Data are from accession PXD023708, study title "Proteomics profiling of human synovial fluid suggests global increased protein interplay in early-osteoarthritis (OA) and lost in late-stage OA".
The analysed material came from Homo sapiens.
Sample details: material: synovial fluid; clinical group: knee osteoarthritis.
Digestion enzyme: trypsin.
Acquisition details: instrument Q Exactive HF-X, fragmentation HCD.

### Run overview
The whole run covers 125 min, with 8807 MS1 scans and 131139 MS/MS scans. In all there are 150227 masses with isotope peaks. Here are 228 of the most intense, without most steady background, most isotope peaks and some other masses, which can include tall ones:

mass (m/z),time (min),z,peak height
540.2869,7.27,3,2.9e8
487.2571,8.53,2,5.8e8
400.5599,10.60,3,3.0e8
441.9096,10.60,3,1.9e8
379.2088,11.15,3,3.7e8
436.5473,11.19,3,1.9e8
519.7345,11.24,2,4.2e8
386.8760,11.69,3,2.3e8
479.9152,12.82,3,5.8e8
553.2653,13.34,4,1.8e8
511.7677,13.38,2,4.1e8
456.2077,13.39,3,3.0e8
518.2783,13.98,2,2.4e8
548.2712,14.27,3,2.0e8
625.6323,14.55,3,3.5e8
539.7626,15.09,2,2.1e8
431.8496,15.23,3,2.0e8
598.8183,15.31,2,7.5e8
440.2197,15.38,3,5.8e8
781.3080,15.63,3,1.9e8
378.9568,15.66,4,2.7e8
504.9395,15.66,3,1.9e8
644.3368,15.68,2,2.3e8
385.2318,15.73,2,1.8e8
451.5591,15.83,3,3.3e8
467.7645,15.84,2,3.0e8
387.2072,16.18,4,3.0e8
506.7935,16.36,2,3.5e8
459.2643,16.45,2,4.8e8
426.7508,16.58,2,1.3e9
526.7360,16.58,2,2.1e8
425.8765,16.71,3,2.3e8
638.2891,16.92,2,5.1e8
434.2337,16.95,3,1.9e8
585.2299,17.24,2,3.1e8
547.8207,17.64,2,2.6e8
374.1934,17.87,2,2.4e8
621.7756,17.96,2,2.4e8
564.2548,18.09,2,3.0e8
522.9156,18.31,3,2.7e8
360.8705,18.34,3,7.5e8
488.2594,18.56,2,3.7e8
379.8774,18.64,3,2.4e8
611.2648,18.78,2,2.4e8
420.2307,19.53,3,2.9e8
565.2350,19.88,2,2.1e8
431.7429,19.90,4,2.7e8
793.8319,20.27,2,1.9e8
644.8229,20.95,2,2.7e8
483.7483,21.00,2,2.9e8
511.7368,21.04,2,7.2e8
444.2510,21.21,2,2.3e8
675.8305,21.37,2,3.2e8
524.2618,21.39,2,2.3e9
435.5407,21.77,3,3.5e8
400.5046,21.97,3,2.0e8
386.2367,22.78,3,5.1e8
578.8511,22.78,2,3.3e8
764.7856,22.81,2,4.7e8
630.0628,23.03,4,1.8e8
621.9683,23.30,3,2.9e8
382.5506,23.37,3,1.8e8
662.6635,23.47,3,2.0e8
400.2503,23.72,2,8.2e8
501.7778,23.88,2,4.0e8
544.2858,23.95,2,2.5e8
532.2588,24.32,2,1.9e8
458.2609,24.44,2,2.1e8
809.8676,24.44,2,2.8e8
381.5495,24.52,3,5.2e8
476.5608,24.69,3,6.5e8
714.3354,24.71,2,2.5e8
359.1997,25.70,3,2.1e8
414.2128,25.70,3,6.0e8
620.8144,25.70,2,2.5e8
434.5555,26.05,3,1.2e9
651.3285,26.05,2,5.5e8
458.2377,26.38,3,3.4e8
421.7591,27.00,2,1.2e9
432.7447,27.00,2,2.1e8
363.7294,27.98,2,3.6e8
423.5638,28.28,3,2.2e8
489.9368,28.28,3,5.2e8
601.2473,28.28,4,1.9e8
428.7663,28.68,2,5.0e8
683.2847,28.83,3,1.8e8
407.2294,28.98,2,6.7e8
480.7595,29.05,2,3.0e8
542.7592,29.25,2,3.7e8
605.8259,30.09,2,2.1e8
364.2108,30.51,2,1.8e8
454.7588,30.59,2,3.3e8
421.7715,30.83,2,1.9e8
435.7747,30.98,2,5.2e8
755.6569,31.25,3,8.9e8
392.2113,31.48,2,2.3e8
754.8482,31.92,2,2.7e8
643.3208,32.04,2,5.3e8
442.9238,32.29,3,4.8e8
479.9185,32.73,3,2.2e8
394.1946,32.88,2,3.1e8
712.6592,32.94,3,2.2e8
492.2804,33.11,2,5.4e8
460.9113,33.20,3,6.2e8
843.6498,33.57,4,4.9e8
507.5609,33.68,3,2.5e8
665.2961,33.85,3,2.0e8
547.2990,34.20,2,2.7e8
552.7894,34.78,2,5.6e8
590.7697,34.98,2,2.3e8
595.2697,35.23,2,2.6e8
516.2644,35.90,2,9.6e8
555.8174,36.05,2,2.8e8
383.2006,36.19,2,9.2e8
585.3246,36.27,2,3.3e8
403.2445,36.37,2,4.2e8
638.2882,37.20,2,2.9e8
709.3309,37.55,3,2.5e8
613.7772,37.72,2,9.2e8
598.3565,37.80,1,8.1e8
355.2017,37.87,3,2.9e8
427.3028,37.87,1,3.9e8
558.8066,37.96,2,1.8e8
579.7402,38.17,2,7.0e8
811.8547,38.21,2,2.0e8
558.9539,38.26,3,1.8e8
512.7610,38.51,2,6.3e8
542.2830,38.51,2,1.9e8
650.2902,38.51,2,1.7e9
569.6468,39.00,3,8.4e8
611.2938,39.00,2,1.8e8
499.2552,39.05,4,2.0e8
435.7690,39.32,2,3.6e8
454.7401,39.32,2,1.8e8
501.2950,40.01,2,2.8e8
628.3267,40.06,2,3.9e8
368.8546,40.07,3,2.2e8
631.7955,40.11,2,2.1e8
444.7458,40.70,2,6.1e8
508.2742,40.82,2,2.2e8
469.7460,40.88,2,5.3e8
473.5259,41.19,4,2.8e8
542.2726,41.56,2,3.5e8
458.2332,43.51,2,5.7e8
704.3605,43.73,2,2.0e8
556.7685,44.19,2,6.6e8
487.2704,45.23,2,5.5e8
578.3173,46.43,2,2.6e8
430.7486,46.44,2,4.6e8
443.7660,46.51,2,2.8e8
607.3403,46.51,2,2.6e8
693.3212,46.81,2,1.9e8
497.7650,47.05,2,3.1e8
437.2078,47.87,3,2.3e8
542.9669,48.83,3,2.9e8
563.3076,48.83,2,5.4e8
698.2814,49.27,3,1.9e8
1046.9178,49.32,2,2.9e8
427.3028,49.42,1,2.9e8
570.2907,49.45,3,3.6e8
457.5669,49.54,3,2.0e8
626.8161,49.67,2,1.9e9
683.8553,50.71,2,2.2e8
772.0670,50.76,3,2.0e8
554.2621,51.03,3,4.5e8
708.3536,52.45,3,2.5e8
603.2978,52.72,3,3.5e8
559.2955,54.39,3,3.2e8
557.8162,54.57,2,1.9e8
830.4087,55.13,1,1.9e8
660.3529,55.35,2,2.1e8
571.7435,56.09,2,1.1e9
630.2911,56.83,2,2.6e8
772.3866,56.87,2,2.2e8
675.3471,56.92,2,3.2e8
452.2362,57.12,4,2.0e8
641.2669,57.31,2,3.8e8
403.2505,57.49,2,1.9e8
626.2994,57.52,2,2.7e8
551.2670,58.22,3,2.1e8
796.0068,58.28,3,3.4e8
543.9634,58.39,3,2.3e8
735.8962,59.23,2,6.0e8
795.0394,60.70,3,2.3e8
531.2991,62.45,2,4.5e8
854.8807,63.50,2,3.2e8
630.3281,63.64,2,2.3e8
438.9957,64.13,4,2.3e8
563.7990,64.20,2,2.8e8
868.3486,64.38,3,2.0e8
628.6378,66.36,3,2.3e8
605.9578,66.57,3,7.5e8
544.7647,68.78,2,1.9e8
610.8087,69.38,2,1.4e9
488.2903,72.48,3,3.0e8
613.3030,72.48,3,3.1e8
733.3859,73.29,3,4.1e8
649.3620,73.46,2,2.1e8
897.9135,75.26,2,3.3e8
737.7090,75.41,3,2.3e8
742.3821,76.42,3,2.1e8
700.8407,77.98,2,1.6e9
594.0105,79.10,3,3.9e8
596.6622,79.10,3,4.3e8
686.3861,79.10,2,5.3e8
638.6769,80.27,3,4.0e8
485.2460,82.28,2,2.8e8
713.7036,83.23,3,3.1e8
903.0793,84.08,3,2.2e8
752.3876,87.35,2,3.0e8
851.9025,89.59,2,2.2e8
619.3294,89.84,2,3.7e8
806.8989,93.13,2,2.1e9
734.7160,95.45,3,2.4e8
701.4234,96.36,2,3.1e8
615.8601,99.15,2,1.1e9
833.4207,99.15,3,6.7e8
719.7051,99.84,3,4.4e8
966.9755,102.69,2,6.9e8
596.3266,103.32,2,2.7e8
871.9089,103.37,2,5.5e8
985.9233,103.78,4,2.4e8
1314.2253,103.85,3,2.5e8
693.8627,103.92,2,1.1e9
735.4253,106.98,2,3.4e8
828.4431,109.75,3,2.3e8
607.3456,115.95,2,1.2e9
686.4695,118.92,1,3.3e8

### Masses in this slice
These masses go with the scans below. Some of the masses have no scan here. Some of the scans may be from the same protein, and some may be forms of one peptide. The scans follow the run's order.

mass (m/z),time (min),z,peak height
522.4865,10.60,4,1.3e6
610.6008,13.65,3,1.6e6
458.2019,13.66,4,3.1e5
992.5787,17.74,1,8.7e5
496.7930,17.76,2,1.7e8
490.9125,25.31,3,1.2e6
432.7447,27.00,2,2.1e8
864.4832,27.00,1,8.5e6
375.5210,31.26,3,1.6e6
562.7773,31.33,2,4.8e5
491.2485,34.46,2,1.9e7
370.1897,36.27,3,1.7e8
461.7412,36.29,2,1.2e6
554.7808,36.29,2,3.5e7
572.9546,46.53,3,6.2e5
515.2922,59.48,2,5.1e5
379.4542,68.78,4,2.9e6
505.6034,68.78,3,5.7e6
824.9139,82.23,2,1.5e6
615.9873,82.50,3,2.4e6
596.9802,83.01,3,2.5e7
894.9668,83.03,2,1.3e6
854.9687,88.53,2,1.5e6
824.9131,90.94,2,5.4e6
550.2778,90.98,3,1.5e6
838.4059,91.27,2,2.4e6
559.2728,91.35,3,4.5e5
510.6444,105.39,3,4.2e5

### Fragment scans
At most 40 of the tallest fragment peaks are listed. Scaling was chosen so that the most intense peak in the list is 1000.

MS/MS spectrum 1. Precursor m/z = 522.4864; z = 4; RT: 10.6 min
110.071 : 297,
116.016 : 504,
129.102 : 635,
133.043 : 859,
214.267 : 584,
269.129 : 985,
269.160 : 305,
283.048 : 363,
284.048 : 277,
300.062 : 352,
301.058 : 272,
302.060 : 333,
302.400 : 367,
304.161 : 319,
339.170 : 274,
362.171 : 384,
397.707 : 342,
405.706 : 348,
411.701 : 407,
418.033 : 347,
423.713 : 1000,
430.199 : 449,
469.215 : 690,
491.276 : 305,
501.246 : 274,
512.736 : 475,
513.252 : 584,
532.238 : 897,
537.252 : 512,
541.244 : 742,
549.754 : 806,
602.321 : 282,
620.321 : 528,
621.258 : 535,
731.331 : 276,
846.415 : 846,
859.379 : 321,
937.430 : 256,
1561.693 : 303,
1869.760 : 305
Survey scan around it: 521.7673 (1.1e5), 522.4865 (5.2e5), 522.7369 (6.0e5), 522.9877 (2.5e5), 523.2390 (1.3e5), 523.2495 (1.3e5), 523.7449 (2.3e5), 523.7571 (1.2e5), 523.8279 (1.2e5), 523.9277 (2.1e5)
Ranking:
1) HRQDWVDSGC(+57.02)PEESKEK, probability 99%
Protein: Plexin domain-containing protein 2 (PLXDC2, Q6UX71)
Peak annotations: {"110.071": "imm(H)", "129.102": "y_1-H2O", "133.043": "imm(C(cam))", "269.129": "b_4++", "362.171": "b_5++", "411.701": "b_6++", "423.713": "y_7++", "469.215": "b_7++", "491.276": "y_4", "512.736": "b_8++", "532.238": "y_9++", "537.252": "b_4", "541.244": "b_9++", "602.321": "y_5-H2O", "620.321": "y_5", "621.258": "b_10++", "846.415": "y_7", "937.430": "b_7"}

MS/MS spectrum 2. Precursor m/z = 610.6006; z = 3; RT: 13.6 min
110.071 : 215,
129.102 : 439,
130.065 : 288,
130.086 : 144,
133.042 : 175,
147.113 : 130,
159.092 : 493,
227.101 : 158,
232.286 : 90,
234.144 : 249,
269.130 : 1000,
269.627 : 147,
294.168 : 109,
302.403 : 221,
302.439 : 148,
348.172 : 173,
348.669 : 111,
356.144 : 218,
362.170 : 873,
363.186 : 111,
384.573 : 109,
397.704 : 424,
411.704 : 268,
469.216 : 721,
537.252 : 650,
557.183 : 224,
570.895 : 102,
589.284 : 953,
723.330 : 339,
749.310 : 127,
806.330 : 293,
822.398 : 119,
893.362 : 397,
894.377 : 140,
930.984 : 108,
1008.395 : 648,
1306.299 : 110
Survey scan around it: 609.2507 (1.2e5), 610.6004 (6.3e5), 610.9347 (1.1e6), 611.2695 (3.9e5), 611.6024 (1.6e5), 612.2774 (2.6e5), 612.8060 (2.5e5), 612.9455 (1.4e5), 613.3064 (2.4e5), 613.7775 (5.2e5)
Relative to scan 1, the neutral mass is about 257.14 Da lighter. The peaks in common include scan 1's b_4, b_4++, b_5++, b_6++ and b_7++. Shifted by that mass: scan 1's y_4 to 234.144 (y_2 here), y_5 to 363.186 (y_3 here), y_7 to 589.284 (y_5 here).
Ranking:
1) HRQDWVDSGC(+57.02)PEESK, probability 99%
Protein: Plexin domain-containing protein 2 (PLXDC2, Q6UX71)
Peak annotations: {"110.071": "imm(H)", "129.102": "y_1-H2O", "130.086": "y_1-NH3", "133.042": "imm(C(cam))", "147.113": "y_1", "159.092": "imm(W)", "227.101": "internal PE", "234.144": "y_2", "269.130": "b_4++", "294.168": "b_2", "356.144": "internal PEE", "362.170": "b_5++", "363.186": "y_3", "411.704": "b_6++", "469.216": "b_7++", "537.252": "b_4", "589.284": "y_5", "723.330": "b_5", "749.310": "y_6", "806.330": "y_7", "822.398": "b_6", "893.362": "y_8", "1008.395": "y_9"}

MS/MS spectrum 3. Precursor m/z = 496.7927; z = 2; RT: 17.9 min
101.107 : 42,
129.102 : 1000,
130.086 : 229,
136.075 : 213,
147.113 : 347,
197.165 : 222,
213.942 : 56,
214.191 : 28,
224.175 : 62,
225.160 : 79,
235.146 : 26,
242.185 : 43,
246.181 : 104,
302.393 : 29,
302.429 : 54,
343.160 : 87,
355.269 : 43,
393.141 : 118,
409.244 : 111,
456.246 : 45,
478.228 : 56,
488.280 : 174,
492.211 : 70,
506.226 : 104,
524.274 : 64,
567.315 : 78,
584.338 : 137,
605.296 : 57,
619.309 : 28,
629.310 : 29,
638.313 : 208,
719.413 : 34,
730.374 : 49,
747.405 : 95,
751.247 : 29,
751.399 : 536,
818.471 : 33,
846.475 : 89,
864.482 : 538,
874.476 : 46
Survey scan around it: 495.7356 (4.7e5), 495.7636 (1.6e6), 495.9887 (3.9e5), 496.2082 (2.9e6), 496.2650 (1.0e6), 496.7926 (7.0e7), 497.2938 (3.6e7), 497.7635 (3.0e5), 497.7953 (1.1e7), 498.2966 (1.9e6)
Ranking:
1) KLINDYVK, probability 99%
Protein: Alpha-1-antichymotrypsin (SERPINA3, P01011)
Peak annotations: {"101.107": "a_1", "129.102": "y_1-H2O", "130.086": "y_1-NH3", "136.075": "imm(Y)", "147.113": "y_1", "214.191": "a_2", "224.175": "b_2-H2O", "225.160": "b_2-NH3", "242.185": "b_2", "246.181": "y_2", "343.160": "internal IND", "355.269": "b_3", "393.141": "internal NDY", "409.244": "y_3", "456.246": "internal LIND", "488.280": "precursor-NH3++", "492.211": "internal NDYV", "506.226": "internal INDY", "524.274": "y_4", "567.315": "b_5-NH3", "584.338": "b_5", "638.313": "y_5", "719.413": "a_6", "730.374": "b_6-NH3", "747.405": "b_6", "751.399": "y_6", "818.471": "a_7", "846.475": "b_7", "864.482": "y_7"}

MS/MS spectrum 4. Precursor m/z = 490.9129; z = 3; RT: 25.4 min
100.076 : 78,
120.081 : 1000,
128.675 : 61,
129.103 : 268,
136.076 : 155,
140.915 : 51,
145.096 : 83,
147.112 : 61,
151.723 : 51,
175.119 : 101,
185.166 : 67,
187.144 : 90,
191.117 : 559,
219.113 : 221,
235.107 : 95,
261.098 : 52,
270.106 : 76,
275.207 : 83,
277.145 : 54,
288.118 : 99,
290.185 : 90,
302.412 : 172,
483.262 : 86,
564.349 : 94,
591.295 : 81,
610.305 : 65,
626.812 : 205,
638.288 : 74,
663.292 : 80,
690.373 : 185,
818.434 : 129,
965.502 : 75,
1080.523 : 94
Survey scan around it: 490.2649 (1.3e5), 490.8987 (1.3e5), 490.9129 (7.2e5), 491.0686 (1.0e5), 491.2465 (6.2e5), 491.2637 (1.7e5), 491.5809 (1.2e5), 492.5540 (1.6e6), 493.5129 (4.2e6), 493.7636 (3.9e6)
Ranking:
1) AFATDFQDSAAAKK, probability 99%
Protein: Alpha-1-antichymotrypsin (SERPINA3, P01011)
Peak annotations: {"120.081": "imm(F)", "129.103": "y_1-H2O", "147.112": "y_1", "191.117": "a_2", "219.113": "b_2", "270.106": "internal ATD-H2O", "275.207": "y_2", "288.118": "internal ATD", "483.262": "y_9++", "591.295": "y_11++", "626.812": "y_12++", "690.373": "y_7", "818.434": "y_8", "965.502": "y_9", "1080.523": "y_10"}

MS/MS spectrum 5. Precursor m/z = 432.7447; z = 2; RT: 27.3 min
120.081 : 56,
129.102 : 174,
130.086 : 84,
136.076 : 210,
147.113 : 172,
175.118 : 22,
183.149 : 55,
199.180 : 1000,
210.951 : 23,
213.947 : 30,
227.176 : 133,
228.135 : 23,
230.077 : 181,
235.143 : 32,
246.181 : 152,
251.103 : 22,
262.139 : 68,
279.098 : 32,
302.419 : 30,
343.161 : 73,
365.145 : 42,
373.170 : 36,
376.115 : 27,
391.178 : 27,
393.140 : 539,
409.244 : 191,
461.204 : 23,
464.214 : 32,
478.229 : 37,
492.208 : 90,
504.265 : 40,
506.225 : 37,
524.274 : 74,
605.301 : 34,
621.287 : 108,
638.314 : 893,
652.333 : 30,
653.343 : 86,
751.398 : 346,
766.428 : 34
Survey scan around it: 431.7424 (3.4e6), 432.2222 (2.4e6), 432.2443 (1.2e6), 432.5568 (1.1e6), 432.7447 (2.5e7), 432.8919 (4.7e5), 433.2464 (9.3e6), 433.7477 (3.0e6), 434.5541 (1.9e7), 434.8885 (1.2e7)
Against scan 3, this peptide measures about 128.10 Da lighter. Recurring here: scan 3's y_1, y_2, y_3, y_4, y_5 and y_6. Moved by the same mass: that scan's b_3 to 227.176 (b_2 here).
Ranking:
1) LINDYVK, probability 98%
Protein: Alpha-1-antichymotrypsin (SERPINA3, P01011)
Peak annotations: {"129.102": "y_1-H2O", "130.086": "y_1-NH3", "136.076": "imm(Y)", "147.113": "y_1", "199.180": "a_2", "227.176": "b_2", "228.135": "internal IN", "230.077": "internal ND", "246.181": "y_2", "251.103": "internal DY-CO", "279.098": "internal DY", "343.161": "internal IND", "393.140": "internal NDY", "409.244": "y_3", "492.208": "internal NDYV", "506.225": "internal INDY", "524.274": "y_4", "621.287": "y_5-NH3", "638.314": "y_5", "751.398": "y_6"}

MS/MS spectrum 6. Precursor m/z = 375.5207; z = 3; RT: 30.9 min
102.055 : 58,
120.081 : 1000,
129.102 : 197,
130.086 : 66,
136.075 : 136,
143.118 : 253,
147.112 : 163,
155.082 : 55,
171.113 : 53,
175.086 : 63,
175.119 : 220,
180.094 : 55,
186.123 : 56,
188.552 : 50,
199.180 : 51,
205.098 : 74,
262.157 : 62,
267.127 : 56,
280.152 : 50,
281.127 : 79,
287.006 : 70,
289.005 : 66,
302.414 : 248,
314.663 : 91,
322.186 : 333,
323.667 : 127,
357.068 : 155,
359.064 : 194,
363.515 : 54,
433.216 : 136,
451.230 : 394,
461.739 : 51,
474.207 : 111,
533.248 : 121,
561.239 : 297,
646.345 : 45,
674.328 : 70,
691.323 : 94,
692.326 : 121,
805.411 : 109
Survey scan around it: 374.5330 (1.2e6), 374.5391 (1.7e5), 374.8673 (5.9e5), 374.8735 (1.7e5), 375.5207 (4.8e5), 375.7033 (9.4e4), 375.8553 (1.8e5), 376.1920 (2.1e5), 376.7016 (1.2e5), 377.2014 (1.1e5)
Ranking:
1) W(+15.99)RDSLEFR, probability 90%
Protein: Alpha-1-antichymotrypsin (SERPINA3, P01011)
Peak annotations: {"102.055": "imm(E)", "120.081": "imm(F)", "175.086": "a_1", "175.119": "y_1", "180.094": "b_2++", "281.127": "b_4++", "322.186": "y_2", "433.216": "y_3-H2O", "451.230": "y_3", "461.739": "y_7++", "474.207": "b_3", "533.248": "a_4", "561.239": "b_4", "674.328": "b_5"}

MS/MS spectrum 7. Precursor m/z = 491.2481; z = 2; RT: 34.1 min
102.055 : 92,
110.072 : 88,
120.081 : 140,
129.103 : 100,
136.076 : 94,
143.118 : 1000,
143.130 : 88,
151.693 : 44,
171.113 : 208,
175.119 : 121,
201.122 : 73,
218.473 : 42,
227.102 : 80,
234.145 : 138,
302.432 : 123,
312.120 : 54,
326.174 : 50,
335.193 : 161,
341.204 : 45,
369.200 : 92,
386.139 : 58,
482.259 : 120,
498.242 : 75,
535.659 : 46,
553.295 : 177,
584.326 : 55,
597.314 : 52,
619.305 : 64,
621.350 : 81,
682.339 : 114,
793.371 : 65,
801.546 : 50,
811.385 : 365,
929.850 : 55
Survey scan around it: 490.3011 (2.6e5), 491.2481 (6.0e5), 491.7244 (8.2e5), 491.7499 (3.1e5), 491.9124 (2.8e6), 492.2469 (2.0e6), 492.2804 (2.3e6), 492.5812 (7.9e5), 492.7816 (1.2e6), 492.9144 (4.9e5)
Ranking:
1) GIEEAFTSK, probability 99%
Protein: Alpha-1-antichymotrypsin (SERPINA3, P01011)
Peak annotations: {"102.055": "imm(E)", "120.081": "imm(F)", "129.103": "y_1-H2O", "143.118": "a_2", "171.113": "b_2", "234.145": "y_2", "335.193": "y_3", "482.259": "y_4", "553.295": "y_5", "682.339": "y_6", "793.371": "y_7-H2O", "811.385": "y_7"}

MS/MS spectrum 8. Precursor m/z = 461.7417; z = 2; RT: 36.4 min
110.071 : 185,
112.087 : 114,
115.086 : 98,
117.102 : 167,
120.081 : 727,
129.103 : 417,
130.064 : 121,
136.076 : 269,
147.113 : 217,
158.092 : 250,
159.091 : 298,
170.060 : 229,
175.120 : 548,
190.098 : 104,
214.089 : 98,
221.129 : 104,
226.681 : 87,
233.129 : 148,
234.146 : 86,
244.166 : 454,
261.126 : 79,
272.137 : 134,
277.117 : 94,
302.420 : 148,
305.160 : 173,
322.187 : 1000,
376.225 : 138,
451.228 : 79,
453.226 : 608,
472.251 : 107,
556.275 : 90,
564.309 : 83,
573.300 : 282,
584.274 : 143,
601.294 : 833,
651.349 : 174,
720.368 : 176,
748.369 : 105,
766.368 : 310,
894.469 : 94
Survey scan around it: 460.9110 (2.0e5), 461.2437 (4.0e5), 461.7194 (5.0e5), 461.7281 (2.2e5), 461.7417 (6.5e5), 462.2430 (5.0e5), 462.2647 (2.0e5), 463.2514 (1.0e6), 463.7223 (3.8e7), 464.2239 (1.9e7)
Against scan 6, this peptide measures about 202.07 Da lighter. Shared peaks include that scan's y_1, y_2 and y_3. Moved by the same mass: scan 6's b_3 to 272.137 (b_2 here), b_5 to 472.251 (b_4 here).
Ranking:
1) RDSLEFR, probability 99%
Protein: Alpha-1-antichymotrypsin (SERPINA3, P01011)
Peak annotations: {"112.087": "imm(R-NH3)", "120.081": "imm(F)", "158.092": "y_1-NH3", "175.120": "y_1", "272.137": "b_2", "277.117": "internal EF", "305.160": "y_2-NH3", "322.187": "y_2", "451.228": "y_3", "453.226": "precursor-NH3++", "472.251": "b_4", "564.309": "y_4", "573.300": "a_5", "584.274": "b_5-NH3", "601.294": "b_5", "651.349": "y_5", "720.368": "a_6", "748.369": "b_6", "766.368": "y_6"}

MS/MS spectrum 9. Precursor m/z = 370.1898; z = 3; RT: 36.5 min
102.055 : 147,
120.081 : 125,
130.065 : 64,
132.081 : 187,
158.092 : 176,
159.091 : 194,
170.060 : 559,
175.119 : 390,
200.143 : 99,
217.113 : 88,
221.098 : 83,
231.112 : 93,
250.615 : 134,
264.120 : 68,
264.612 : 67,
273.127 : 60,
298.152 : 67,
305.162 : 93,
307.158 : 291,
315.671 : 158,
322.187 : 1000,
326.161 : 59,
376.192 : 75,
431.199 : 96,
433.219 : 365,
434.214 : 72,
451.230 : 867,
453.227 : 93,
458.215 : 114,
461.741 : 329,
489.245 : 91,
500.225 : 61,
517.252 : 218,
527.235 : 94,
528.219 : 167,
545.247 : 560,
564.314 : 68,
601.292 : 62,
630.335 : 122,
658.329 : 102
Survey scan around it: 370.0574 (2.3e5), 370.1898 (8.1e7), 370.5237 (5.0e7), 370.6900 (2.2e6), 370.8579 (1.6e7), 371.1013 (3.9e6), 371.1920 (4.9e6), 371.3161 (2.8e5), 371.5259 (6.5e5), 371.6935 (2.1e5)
Against scan 6, the neutral mass is about 15.99 Da lighter. The peaks in common include scan 6's y_1, y_2, y_3 and y_7++. Moved by the same mass, divided by the ion's charge: scan 6's b_3 to 458.215, b_4 to 545.247, b_4++ to 273.127, b_5 to 658.329.
Ranking:
1) WRDSLEFR, probability 99%
Protein: Alpha-1-antichymotrypsin (SERPINA3, P01011)
Peak annotations: {"102.055": "imm(E)", "120.081": "imm(F)", "158.092": "y_1-NH3", "159.091": "imm(W)", "175.119": "y_1", "217.113": "y_3-H2O++", "221.098": "b_3-NH3++", "264.120": "b_4-H2O++", "264.612": "b_4-NH3++", "273.127": "b_4++", "305.162": "y_2-NH3", "322.187": "y_2", "326.161": "b_2-NH3", "433.219": "y_3-H2O", "451.230": "y_3", "453.227": "y_7-NH3++", "458.215": "b_3", "461.741": "y_7++", "517.252": "a_4", "527.235": "b_4-H2O", "528.219": "b_4-NH3", "545.247": "b_4", "564.314": "y_4", "630.335": "a_5", "658.329": "b_5"}

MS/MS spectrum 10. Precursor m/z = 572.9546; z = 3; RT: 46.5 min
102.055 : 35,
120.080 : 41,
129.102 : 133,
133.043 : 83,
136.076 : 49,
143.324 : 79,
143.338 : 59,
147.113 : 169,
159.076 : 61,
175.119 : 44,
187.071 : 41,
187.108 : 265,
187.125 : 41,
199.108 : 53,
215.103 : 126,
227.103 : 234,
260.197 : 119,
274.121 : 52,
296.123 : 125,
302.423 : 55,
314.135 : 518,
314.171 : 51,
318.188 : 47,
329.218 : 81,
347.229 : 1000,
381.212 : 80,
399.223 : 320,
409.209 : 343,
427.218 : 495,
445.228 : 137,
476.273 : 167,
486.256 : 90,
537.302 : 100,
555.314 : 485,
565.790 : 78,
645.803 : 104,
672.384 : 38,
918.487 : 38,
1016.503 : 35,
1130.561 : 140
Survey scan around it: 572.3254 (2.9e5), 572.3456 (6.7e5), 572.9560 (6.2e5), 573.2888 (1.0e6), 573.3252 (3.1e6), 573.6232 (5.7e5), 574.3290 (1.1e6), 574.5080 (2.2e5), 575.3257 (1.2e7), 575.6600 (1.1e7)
Ranking:
1) DVVIC(+57.02)PDASLEDAK(+57.02)K, probability 20%
2) DVVIC(+57.02)PDASLE(+57.02)DAKK, probability 5%
3) DVVIC(+57.02)PDASLED(+57.02)AKK, probability 5%
Too few site-determining ions to place the modification firmly.
Protein: Parkinson disease protein 7 (PARK7, Q99497), if the peptide is right
Peak annotations (top candidate): {"102.055": "imm(E)", "129.102": "y_1-H2O", "133.043": "imm(C(cam))", "147.113": "y_1", "187.108": "a_2", "215.103": "b_2", "314.171": "b_3", "565.790": "y_10++", "645.803": "y_11++", "918.487": "y_8", "1130.561": "y_10"}

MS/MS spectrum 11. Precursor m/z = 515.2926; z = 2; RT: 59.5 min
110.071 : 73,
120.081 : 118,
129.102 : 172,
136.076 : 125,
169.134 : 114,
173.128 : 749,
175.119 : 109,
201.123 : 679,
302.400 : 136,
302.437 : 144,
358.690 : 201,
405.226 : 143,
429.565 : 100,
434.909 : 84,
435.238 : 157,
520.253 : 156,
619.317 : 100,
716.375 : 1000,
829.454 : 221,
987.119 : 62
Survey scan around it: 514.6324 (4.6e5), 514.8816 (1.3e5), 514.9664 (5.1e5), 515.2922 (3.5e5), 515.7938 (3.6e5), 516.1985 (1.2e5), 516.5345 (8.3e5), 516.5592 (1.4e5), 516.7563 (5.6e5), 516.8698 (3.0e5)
Ranking:
1) TVIPVDVMR, probability 99%
Protein: Parkinson disease protein 7 (PARK7, Q99497)
Peak annotations: {"173.128": "a_2", "175.119": "y_1", "201.123": "b_2", "358.690": "y_6++", "405.226": "y_3", "520.253": "y_4", "619.317": "y_5", "716.375": "y_6", "829.454": "y_7"}

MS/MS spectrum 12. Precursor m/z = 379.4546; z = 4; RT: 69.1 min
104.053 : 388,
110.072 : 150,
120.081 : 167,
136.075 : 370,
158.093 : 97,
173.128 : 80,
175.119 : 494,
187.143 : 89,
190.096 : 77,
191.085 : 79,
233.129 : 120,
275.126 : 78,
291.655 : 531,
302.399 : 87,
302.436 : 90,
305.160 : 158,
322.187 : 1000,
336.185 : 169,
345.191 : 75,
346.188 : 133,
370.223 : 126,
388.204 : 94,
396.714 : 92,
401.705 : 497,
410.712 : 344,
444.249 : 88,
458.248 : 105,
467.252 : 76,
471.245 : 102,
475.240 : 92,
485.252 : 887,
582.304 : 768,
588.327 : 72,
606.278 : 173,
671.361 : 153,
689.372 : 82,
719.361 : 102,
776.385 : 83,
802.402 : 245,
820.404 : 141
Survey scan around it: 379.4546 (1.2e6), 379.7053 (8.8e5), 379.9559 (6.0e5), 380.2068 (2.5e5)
Ranking:
1) MSLHHLTIPYFR, probability 99%
Protein: Alpha-1-antichymotrypsin (SERPINA3, P01011)
Peak annotations: {"104.053": "imm(M)", "110.072": "imm(H)", "120.081": "imm(F)", "136.075": "imm(Y)", "158.093": "y_1-NH3", "175.119": "y_1", "191.085": "a_2", "275.126": "internal HH", "291.655": "y_4++", "305.160": "y_2-NH3", "322.187": "y_2", "401.705": "b_7-H2O++", "410.712": "b_7++", "458.248": "b_8-H2O++", "467.252": "b_8++", "475.240": "internal SLHH", "485.252": "y_3", "582.304": "y_4", "606.278": "b_5", "719.361": "b_6", "802.402": "b_7-H2O", "820.404": "b_7"}

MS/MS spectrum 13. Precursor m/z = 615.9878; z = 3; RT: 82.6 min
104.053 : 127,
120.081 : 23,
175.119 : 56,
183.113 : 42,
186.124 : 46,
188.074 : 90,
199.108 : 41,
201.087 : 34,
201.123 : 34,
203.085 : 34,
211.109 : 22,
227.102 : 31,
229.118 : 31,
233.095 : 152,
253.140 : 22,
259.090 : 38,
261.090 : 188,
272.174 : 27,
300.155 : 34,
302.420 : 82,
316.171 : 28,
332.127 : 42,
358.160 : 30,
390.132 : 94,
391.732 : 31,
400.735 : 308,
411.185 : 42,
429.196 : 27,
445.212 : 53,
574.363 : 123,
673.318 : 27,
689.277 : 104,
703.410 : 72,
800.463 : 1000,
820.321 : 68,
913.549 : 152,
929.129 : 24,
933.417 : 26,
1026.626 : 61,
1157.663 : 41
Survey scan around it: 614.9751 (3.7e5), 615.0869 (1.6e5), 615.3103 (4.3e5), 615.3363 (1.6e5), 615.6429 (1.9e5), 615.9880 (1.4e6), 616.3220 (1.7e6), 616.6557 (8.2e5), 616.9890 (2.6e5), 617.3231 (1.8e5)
Ranking:
1) MEEVEAMLLPETLK(+57.02)R, probability 70%
Protein: Alpha-1-antichymotrypsin (SERPINA3, P01011), if the peptide is right
Peak annotations: {"104.053": "imm(M)", "175.119": "y_1", "199.108": "internal PE-CO", "201.087": "internal EA", "201.123": "internal EV-CO", "203.085": "internal AM", "211.109": "internal EV-H2O", "227.102": "internal PE", "229.118": "internal EV", "233.095": "a_2", "259.090": "internal EE", "261.090": "b_2", "300.155": "internal VEA", "316.171": "internal AML", "332.127": "internal EAM", "358.160": "internal EEV", "390.132": "b_3", "391.732": "y_6-H2O++", "400.735": "y_6++", "429.196": "internal EVEA", "445.212": "internal EAML", "574.363": "y_4", "689.277": "b_6", "703.410": "y_5", "800.463": "y_6", "820.321": "b_7", "913.549": "y_7", "933.417": "b_8", "1026.626": "y_8", "1157.663": "y_9"}

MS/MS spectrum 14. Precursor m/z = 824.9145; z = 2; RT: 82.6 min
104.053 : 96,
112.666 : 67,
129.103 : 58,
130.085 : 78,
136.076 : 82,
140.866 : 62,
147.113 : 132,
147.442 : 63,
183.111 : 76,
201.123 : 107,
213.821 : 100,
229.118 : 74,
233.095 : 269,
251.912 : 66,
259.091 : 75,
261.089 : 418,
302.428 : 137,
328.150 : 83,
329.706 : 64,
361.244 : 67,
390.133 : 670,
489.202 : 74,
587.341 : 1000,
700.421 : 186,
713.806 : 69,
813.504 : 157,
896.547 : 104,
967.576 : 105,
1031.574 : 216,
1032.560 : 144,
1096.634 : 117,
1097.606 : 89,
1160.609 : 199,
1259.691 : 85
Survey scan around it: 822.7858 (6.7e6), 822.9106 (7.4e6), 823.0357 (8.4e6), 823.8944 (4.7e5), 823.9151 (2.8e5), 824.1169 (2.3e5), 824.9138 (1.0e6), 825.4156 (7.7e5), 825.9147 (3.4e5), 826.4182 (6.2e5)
Ranking:
1) MEEVEAM(+15.99)LLPETLK, probability 99%
Protein: Alpha-1-antichymotrypsin (SERPINA3, P01011)
Peak annotations: {"104.053": "imm(M)", "129.103": "y_1-H2O", "130.085": "y_1-NH3", "147.113": "y_1", "201.123": "internal EV-CO", "229.118": "internal EV", "233.095": "a_2", "259.091": "internal EE", "261.089": "b_2", "328.150": "internal PET", "361.244": "y_3", "390.133": "b_3", "489.202": "b_4", "587.341": "y_5", "700.421": "y_6", "813.504": "y_7", "896.547": "y_8-CH4SO", "967.576": "y_9-CH4SO", "1031.574": "y_9", "1160.609": "y_10", "1259.691": "y_11"}

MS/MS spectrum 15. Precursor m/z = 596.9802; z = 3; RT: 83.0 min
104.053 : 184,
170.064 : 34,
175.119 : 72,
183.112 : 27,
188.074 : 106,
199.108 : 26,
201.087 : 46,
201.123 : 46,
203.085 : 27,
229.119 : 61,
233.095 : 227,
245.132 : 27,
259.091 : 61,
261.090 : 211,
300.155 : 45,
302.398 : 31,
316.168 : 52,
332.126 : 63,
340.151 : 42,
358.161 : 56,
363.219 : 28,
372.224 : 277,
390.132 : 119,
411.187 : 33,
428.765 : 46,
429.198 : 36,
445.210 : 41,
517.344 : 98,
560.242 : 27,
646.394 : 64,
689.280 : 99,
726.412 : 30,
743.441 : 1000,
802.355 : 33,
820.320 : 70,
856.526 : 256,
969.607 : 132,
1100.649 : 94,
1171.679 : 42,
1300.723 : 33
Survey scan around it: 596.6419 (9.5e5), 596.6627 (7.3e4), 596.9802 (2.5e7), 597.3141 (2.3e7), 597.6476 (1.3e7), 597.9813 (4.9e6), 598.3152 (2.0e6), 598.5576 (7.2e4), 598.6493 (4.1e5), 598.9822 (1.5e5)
Compared with scan 14, this peptide measures about 140.10 Da heavier. Recurring here: that scan's b_2 and b_3. Moved by the same mass: scan 14's y_9 to 1171.679 (y_10 here), y_10 to 1300.723 (y_11 here).
Ranking:
1) MEEVEAMLLPETLKR, probability 99%
Protein: Alpha-1-antichymotrypsin (SERPINA3, P01011)
Peak annotations: {"104.053": "imm(M)", "175.119": "y_1", "201.087": "internal EA", "201.123": "internal EV-CO", "203.085": "internal AM", "229.119": "internal EV", "233.095": "a_2", "245.132": "internal ML", "259.091": "internal EE", "261.090": "b_2", "300.155": "internal VEA", "316.168": "internal AML", "332.126": "internal EAM", "340.151": "internal EEV-H2O", "358.161": "internal EEV", "363.219": "y_6-H2O++", "372.224": "y_6++", "390.132": "b_3", "428.765": "y_7++", "429.198": "internal EVEA", "445.210": "internal EAML", "517.344": "y_4", "689.280": "b_6", "726.412": "y_6-NH3", "743.441": "y_6", "820.320": "b_7", "856.526": "y_7", "969.607": "y_8", "1100.649": "y_9", "1171.679": "y_10", "1300.723": "y_11"}

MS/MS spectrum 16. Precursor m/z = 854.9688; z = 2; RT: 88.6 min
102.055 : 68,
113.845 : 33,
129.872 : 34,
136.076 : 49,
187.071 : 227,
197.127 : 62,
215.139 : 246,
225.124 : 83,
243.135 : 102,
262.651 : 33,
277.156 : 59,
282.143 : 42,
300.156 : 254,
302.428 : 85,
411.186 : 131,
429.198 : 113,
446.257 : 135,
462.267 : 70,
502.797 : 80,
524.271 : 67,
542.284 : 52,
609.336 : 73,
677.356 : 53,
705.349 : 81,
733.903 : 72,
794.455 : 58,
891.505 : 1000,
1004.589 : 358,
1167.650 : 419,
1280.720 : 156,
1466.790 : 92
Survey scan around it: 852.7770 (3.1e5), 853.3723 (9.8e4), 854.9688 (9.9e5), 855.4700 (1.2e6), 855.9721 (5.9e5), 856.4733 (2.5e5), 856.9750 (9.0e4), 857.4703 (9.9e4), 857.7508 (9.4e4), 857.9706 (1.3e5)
Ranking:
1) EIGELYLPK(+57.02)FSISR, probability 90%
Protein: Alpha-1-antichymotrypsin (SERPINA3, P01011)
Peak annotations: {"102.055": "a_1", "136.076": "imm(Y)", "187.071": "internal GE", "215.139": "a_2", "225.124": "b_2-H2O", "243.135": "b_2", "277.156": "internal LY", "282.143": "b_3-H2O", "300.156": "b_3", "411.186": "b_4-H2O", "429.198": "b_4", "446.257": "y_7++", "462.267": "y_4", "502.797": "y_8++", "524.271": "b_5-H2O", "542.284": "b_5", "609.336": "y_5", "705.349": "b_6", "733.903": "y_12++", "794.455": "y_6", "891.505": "y_7", "1004.589": "y_8", "1167.650": "y_9", "1280.720": "y_10", "1466.790": "y_12"}

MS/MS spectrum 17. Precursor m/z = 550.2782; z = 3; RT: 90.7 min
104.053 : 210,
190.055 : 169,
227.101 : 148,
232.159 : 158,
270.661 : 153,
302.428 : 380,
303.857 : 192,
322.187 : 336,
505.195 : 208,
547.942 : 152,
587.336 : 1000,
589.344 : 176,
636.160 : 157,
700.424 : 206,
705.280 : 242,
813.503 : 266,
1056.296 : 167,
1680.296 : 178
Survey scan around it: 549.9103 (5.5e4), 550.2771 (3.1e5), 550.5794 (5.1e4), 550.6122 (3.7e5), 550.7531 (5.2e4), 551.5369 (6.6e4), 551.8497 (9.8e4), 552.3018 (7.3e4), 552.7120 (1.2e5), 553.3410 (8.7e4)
Same neutral mass as scan 14, in a different charge state, but 8 min later. A modification may sit on another residue here, which would move the fragments between the two sites. Shared peaks include scan 14's y_5, y_6 and y_7.
Ranking:
1) M(+15.99)EEVEAMLLPETLK, probability 90%
Protein: Alpha-1-antichymotrypsin (SERPINA3, P01011)
Peak annotations: {"104.053": "imm(M)", "227.101": "internal PE", "505.195": "b_4", "587.336": "y_5", "700.424": "y_6", "705.280": "b_6", "813.503": "y_7"}

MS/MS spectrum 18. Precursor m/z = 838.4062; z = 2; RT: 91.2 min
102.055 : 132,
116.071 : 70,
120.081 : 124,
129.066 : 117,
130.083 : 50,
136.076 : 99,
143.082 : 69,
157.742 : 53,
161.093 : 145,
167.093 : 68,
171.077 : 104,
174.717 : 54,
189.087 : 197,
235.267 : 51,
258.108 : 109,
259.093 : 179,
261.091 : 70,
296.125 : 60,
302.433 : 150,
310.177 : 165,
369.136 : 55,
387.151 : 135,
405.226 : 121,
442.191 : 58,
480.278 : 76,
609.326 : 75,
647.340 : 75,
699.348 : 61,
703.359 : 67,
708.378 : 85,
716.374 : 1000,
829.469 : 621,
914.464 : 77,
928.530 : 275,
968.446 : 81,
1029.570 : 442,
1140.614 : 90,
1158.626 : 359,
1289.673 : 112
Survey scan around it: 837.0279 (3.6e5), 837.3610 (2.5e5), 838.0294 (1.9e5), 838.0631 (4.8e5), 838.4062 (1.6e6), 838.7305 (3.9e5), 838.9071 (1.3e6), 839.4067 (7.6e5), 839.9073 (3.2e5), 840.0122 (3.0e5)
Relative to scan 11, the neutral mass is about 646.23 Da heavier. Shared peaks include scan 11's y_3, y_6 and y_7.
Ranking:
1) GAEEMETVIPVDVMR, probability 99%
Protein: Parkinson disease protein 7 (PARK7, Q99497)
Peak annotations: {"102.055": "imm(E)", "129.066": "b_2", "258.108": "b_3", "259.093": "internal EE", "261.091": "internal EM", "369.136": "b_4-H2O", "387.151": "b_4", "405.226": "y_3", "699.348": "y_6-NH3", "716.374": "y_6", "829.469": "y_7", "928.530": "y_8", "1029.570": "y_9", "1140.614": "y_10-H2O", "1158.626": "y_10", "1289.673": "y_11"}

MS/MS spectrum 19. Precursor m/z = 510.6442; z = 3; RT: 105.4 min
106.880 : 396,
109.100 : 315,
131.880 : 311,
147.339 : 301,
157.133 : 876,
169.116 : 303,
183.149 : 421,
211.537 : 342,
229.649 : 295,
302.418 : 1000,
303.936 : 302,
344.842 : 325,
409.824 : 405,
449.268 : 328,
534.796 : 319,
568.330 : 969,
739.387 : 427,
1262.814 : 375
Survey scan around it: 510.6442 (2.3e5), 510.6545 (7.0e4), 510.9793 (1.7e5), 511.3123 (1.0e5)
Ranking:
1) ALPLALVLHELGAGR, probability 60%
Protein: Thymidine phosphorylase (TYMP, P19971), if the peptide is right
Peak annotations: {"157.133": "a_2", "449.268": "y_13+++", "568.330": "y_11++", "739.387": "y_7"}

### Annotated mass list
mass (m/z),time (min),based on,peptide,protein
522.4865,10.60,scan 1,HRQDWVDSGC(+57.02)PEESKEK,PLXDC2
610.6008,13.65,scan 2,HRQDWVDSGC(+57.02)PEESK,PLXDC2
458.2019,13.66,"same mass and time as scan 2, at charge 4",HRQDWVDSGC(+57.02)PEESK,PLXDC2
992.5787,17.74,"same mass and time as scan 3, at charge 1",KLINDYVK,SERPINA3
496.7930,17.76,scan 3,KLINDYVK,SERPINA3
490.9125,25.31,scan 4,AFATDFQDSAAAKK,SERPINA3
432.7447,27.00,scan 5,LINDYVK,SERPINA3
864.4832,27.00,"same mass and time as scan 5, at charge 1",LINDYVK,SERPINA3
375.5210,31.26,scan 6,W(+15.99)RDSLEFR,SERPINA3
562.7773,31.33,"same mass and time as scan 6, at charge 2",W(+15.99)RDSLEFR,SERPINA3
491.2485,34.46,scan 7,GIEEAFTSK,SERPINA3
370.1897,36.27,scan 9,WRDSLEFR,SERPINA3
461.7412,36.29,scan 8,RDSLEFR,SERPINA3
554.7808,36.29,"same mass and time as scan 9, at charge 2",WRDSLEFR,SERPINA3
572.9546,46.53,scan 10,DVVIC(+57.02)PDASLEDAK(+57.02)K (only a guess),"PARK7, if the peptide is right"
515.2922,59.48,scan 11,TVIPVDVMR,PARK7
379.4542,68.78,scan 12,MSLHHLTIPYFR,SERPINA3
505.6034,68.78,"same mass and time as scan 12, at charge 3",MSLHHLTIPYFR,SERPINA3
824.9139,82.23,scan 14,MEEVEAM(+15.99)LLPETLK,SERPINA3
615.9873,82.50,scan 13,MEEVEAMLLPETLK(+57.02)R (uncertain),"SERPINA3, if the peptide is right"
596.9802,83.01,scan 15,MEEVEAMLLPETLKR,SERPINA3
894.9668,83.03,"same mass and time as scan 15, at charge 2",MEEVEAMLLPETLKR,SERPINA3
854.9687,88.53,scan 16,EIGELYLPK(+57.02)FSISR,SERPINA3
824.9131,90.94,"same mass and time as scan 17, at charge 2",M(+15.99)EEVEAMLLPETLK,SERPINA3
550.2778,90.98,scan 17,M(+15.99)EEVEAMLLPETLK,SERPINA3
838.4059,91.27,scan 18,GAEEMETVIPVDVMR,PARK7
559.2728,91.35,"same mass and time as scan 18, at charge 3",GAEEMETVIPVDVMR,PARK7
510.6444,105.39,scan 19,ALPLALVLHELGAGR (uncertain),"TYMP, if the peptide is right"

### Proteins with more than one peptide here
- Scans 1 and 2: 2 peptides of Plexin domain-containing protein 2 (PLXDC2, Q6UX71). These scans cover residues 362-378 of its 529 residues.
- Scans 3, 4, 5, 6, 7, 8, 9, 12, 14, 15, 16 and 17: 10 peptides of Alpha-1-antichymotrypsin (SERPINA3, P01011). These scans cover residues 165-185, 244-255, 284-320 and 332-340 of its 423 residues. Scan 13 may belong here too.
- Scans 11 and 18: 2 peptides of Parkinson disease protein 7 (PARK7, Q99497). These scans cover residues 13-27 of its 189 residues. Scan 10 may belong here too.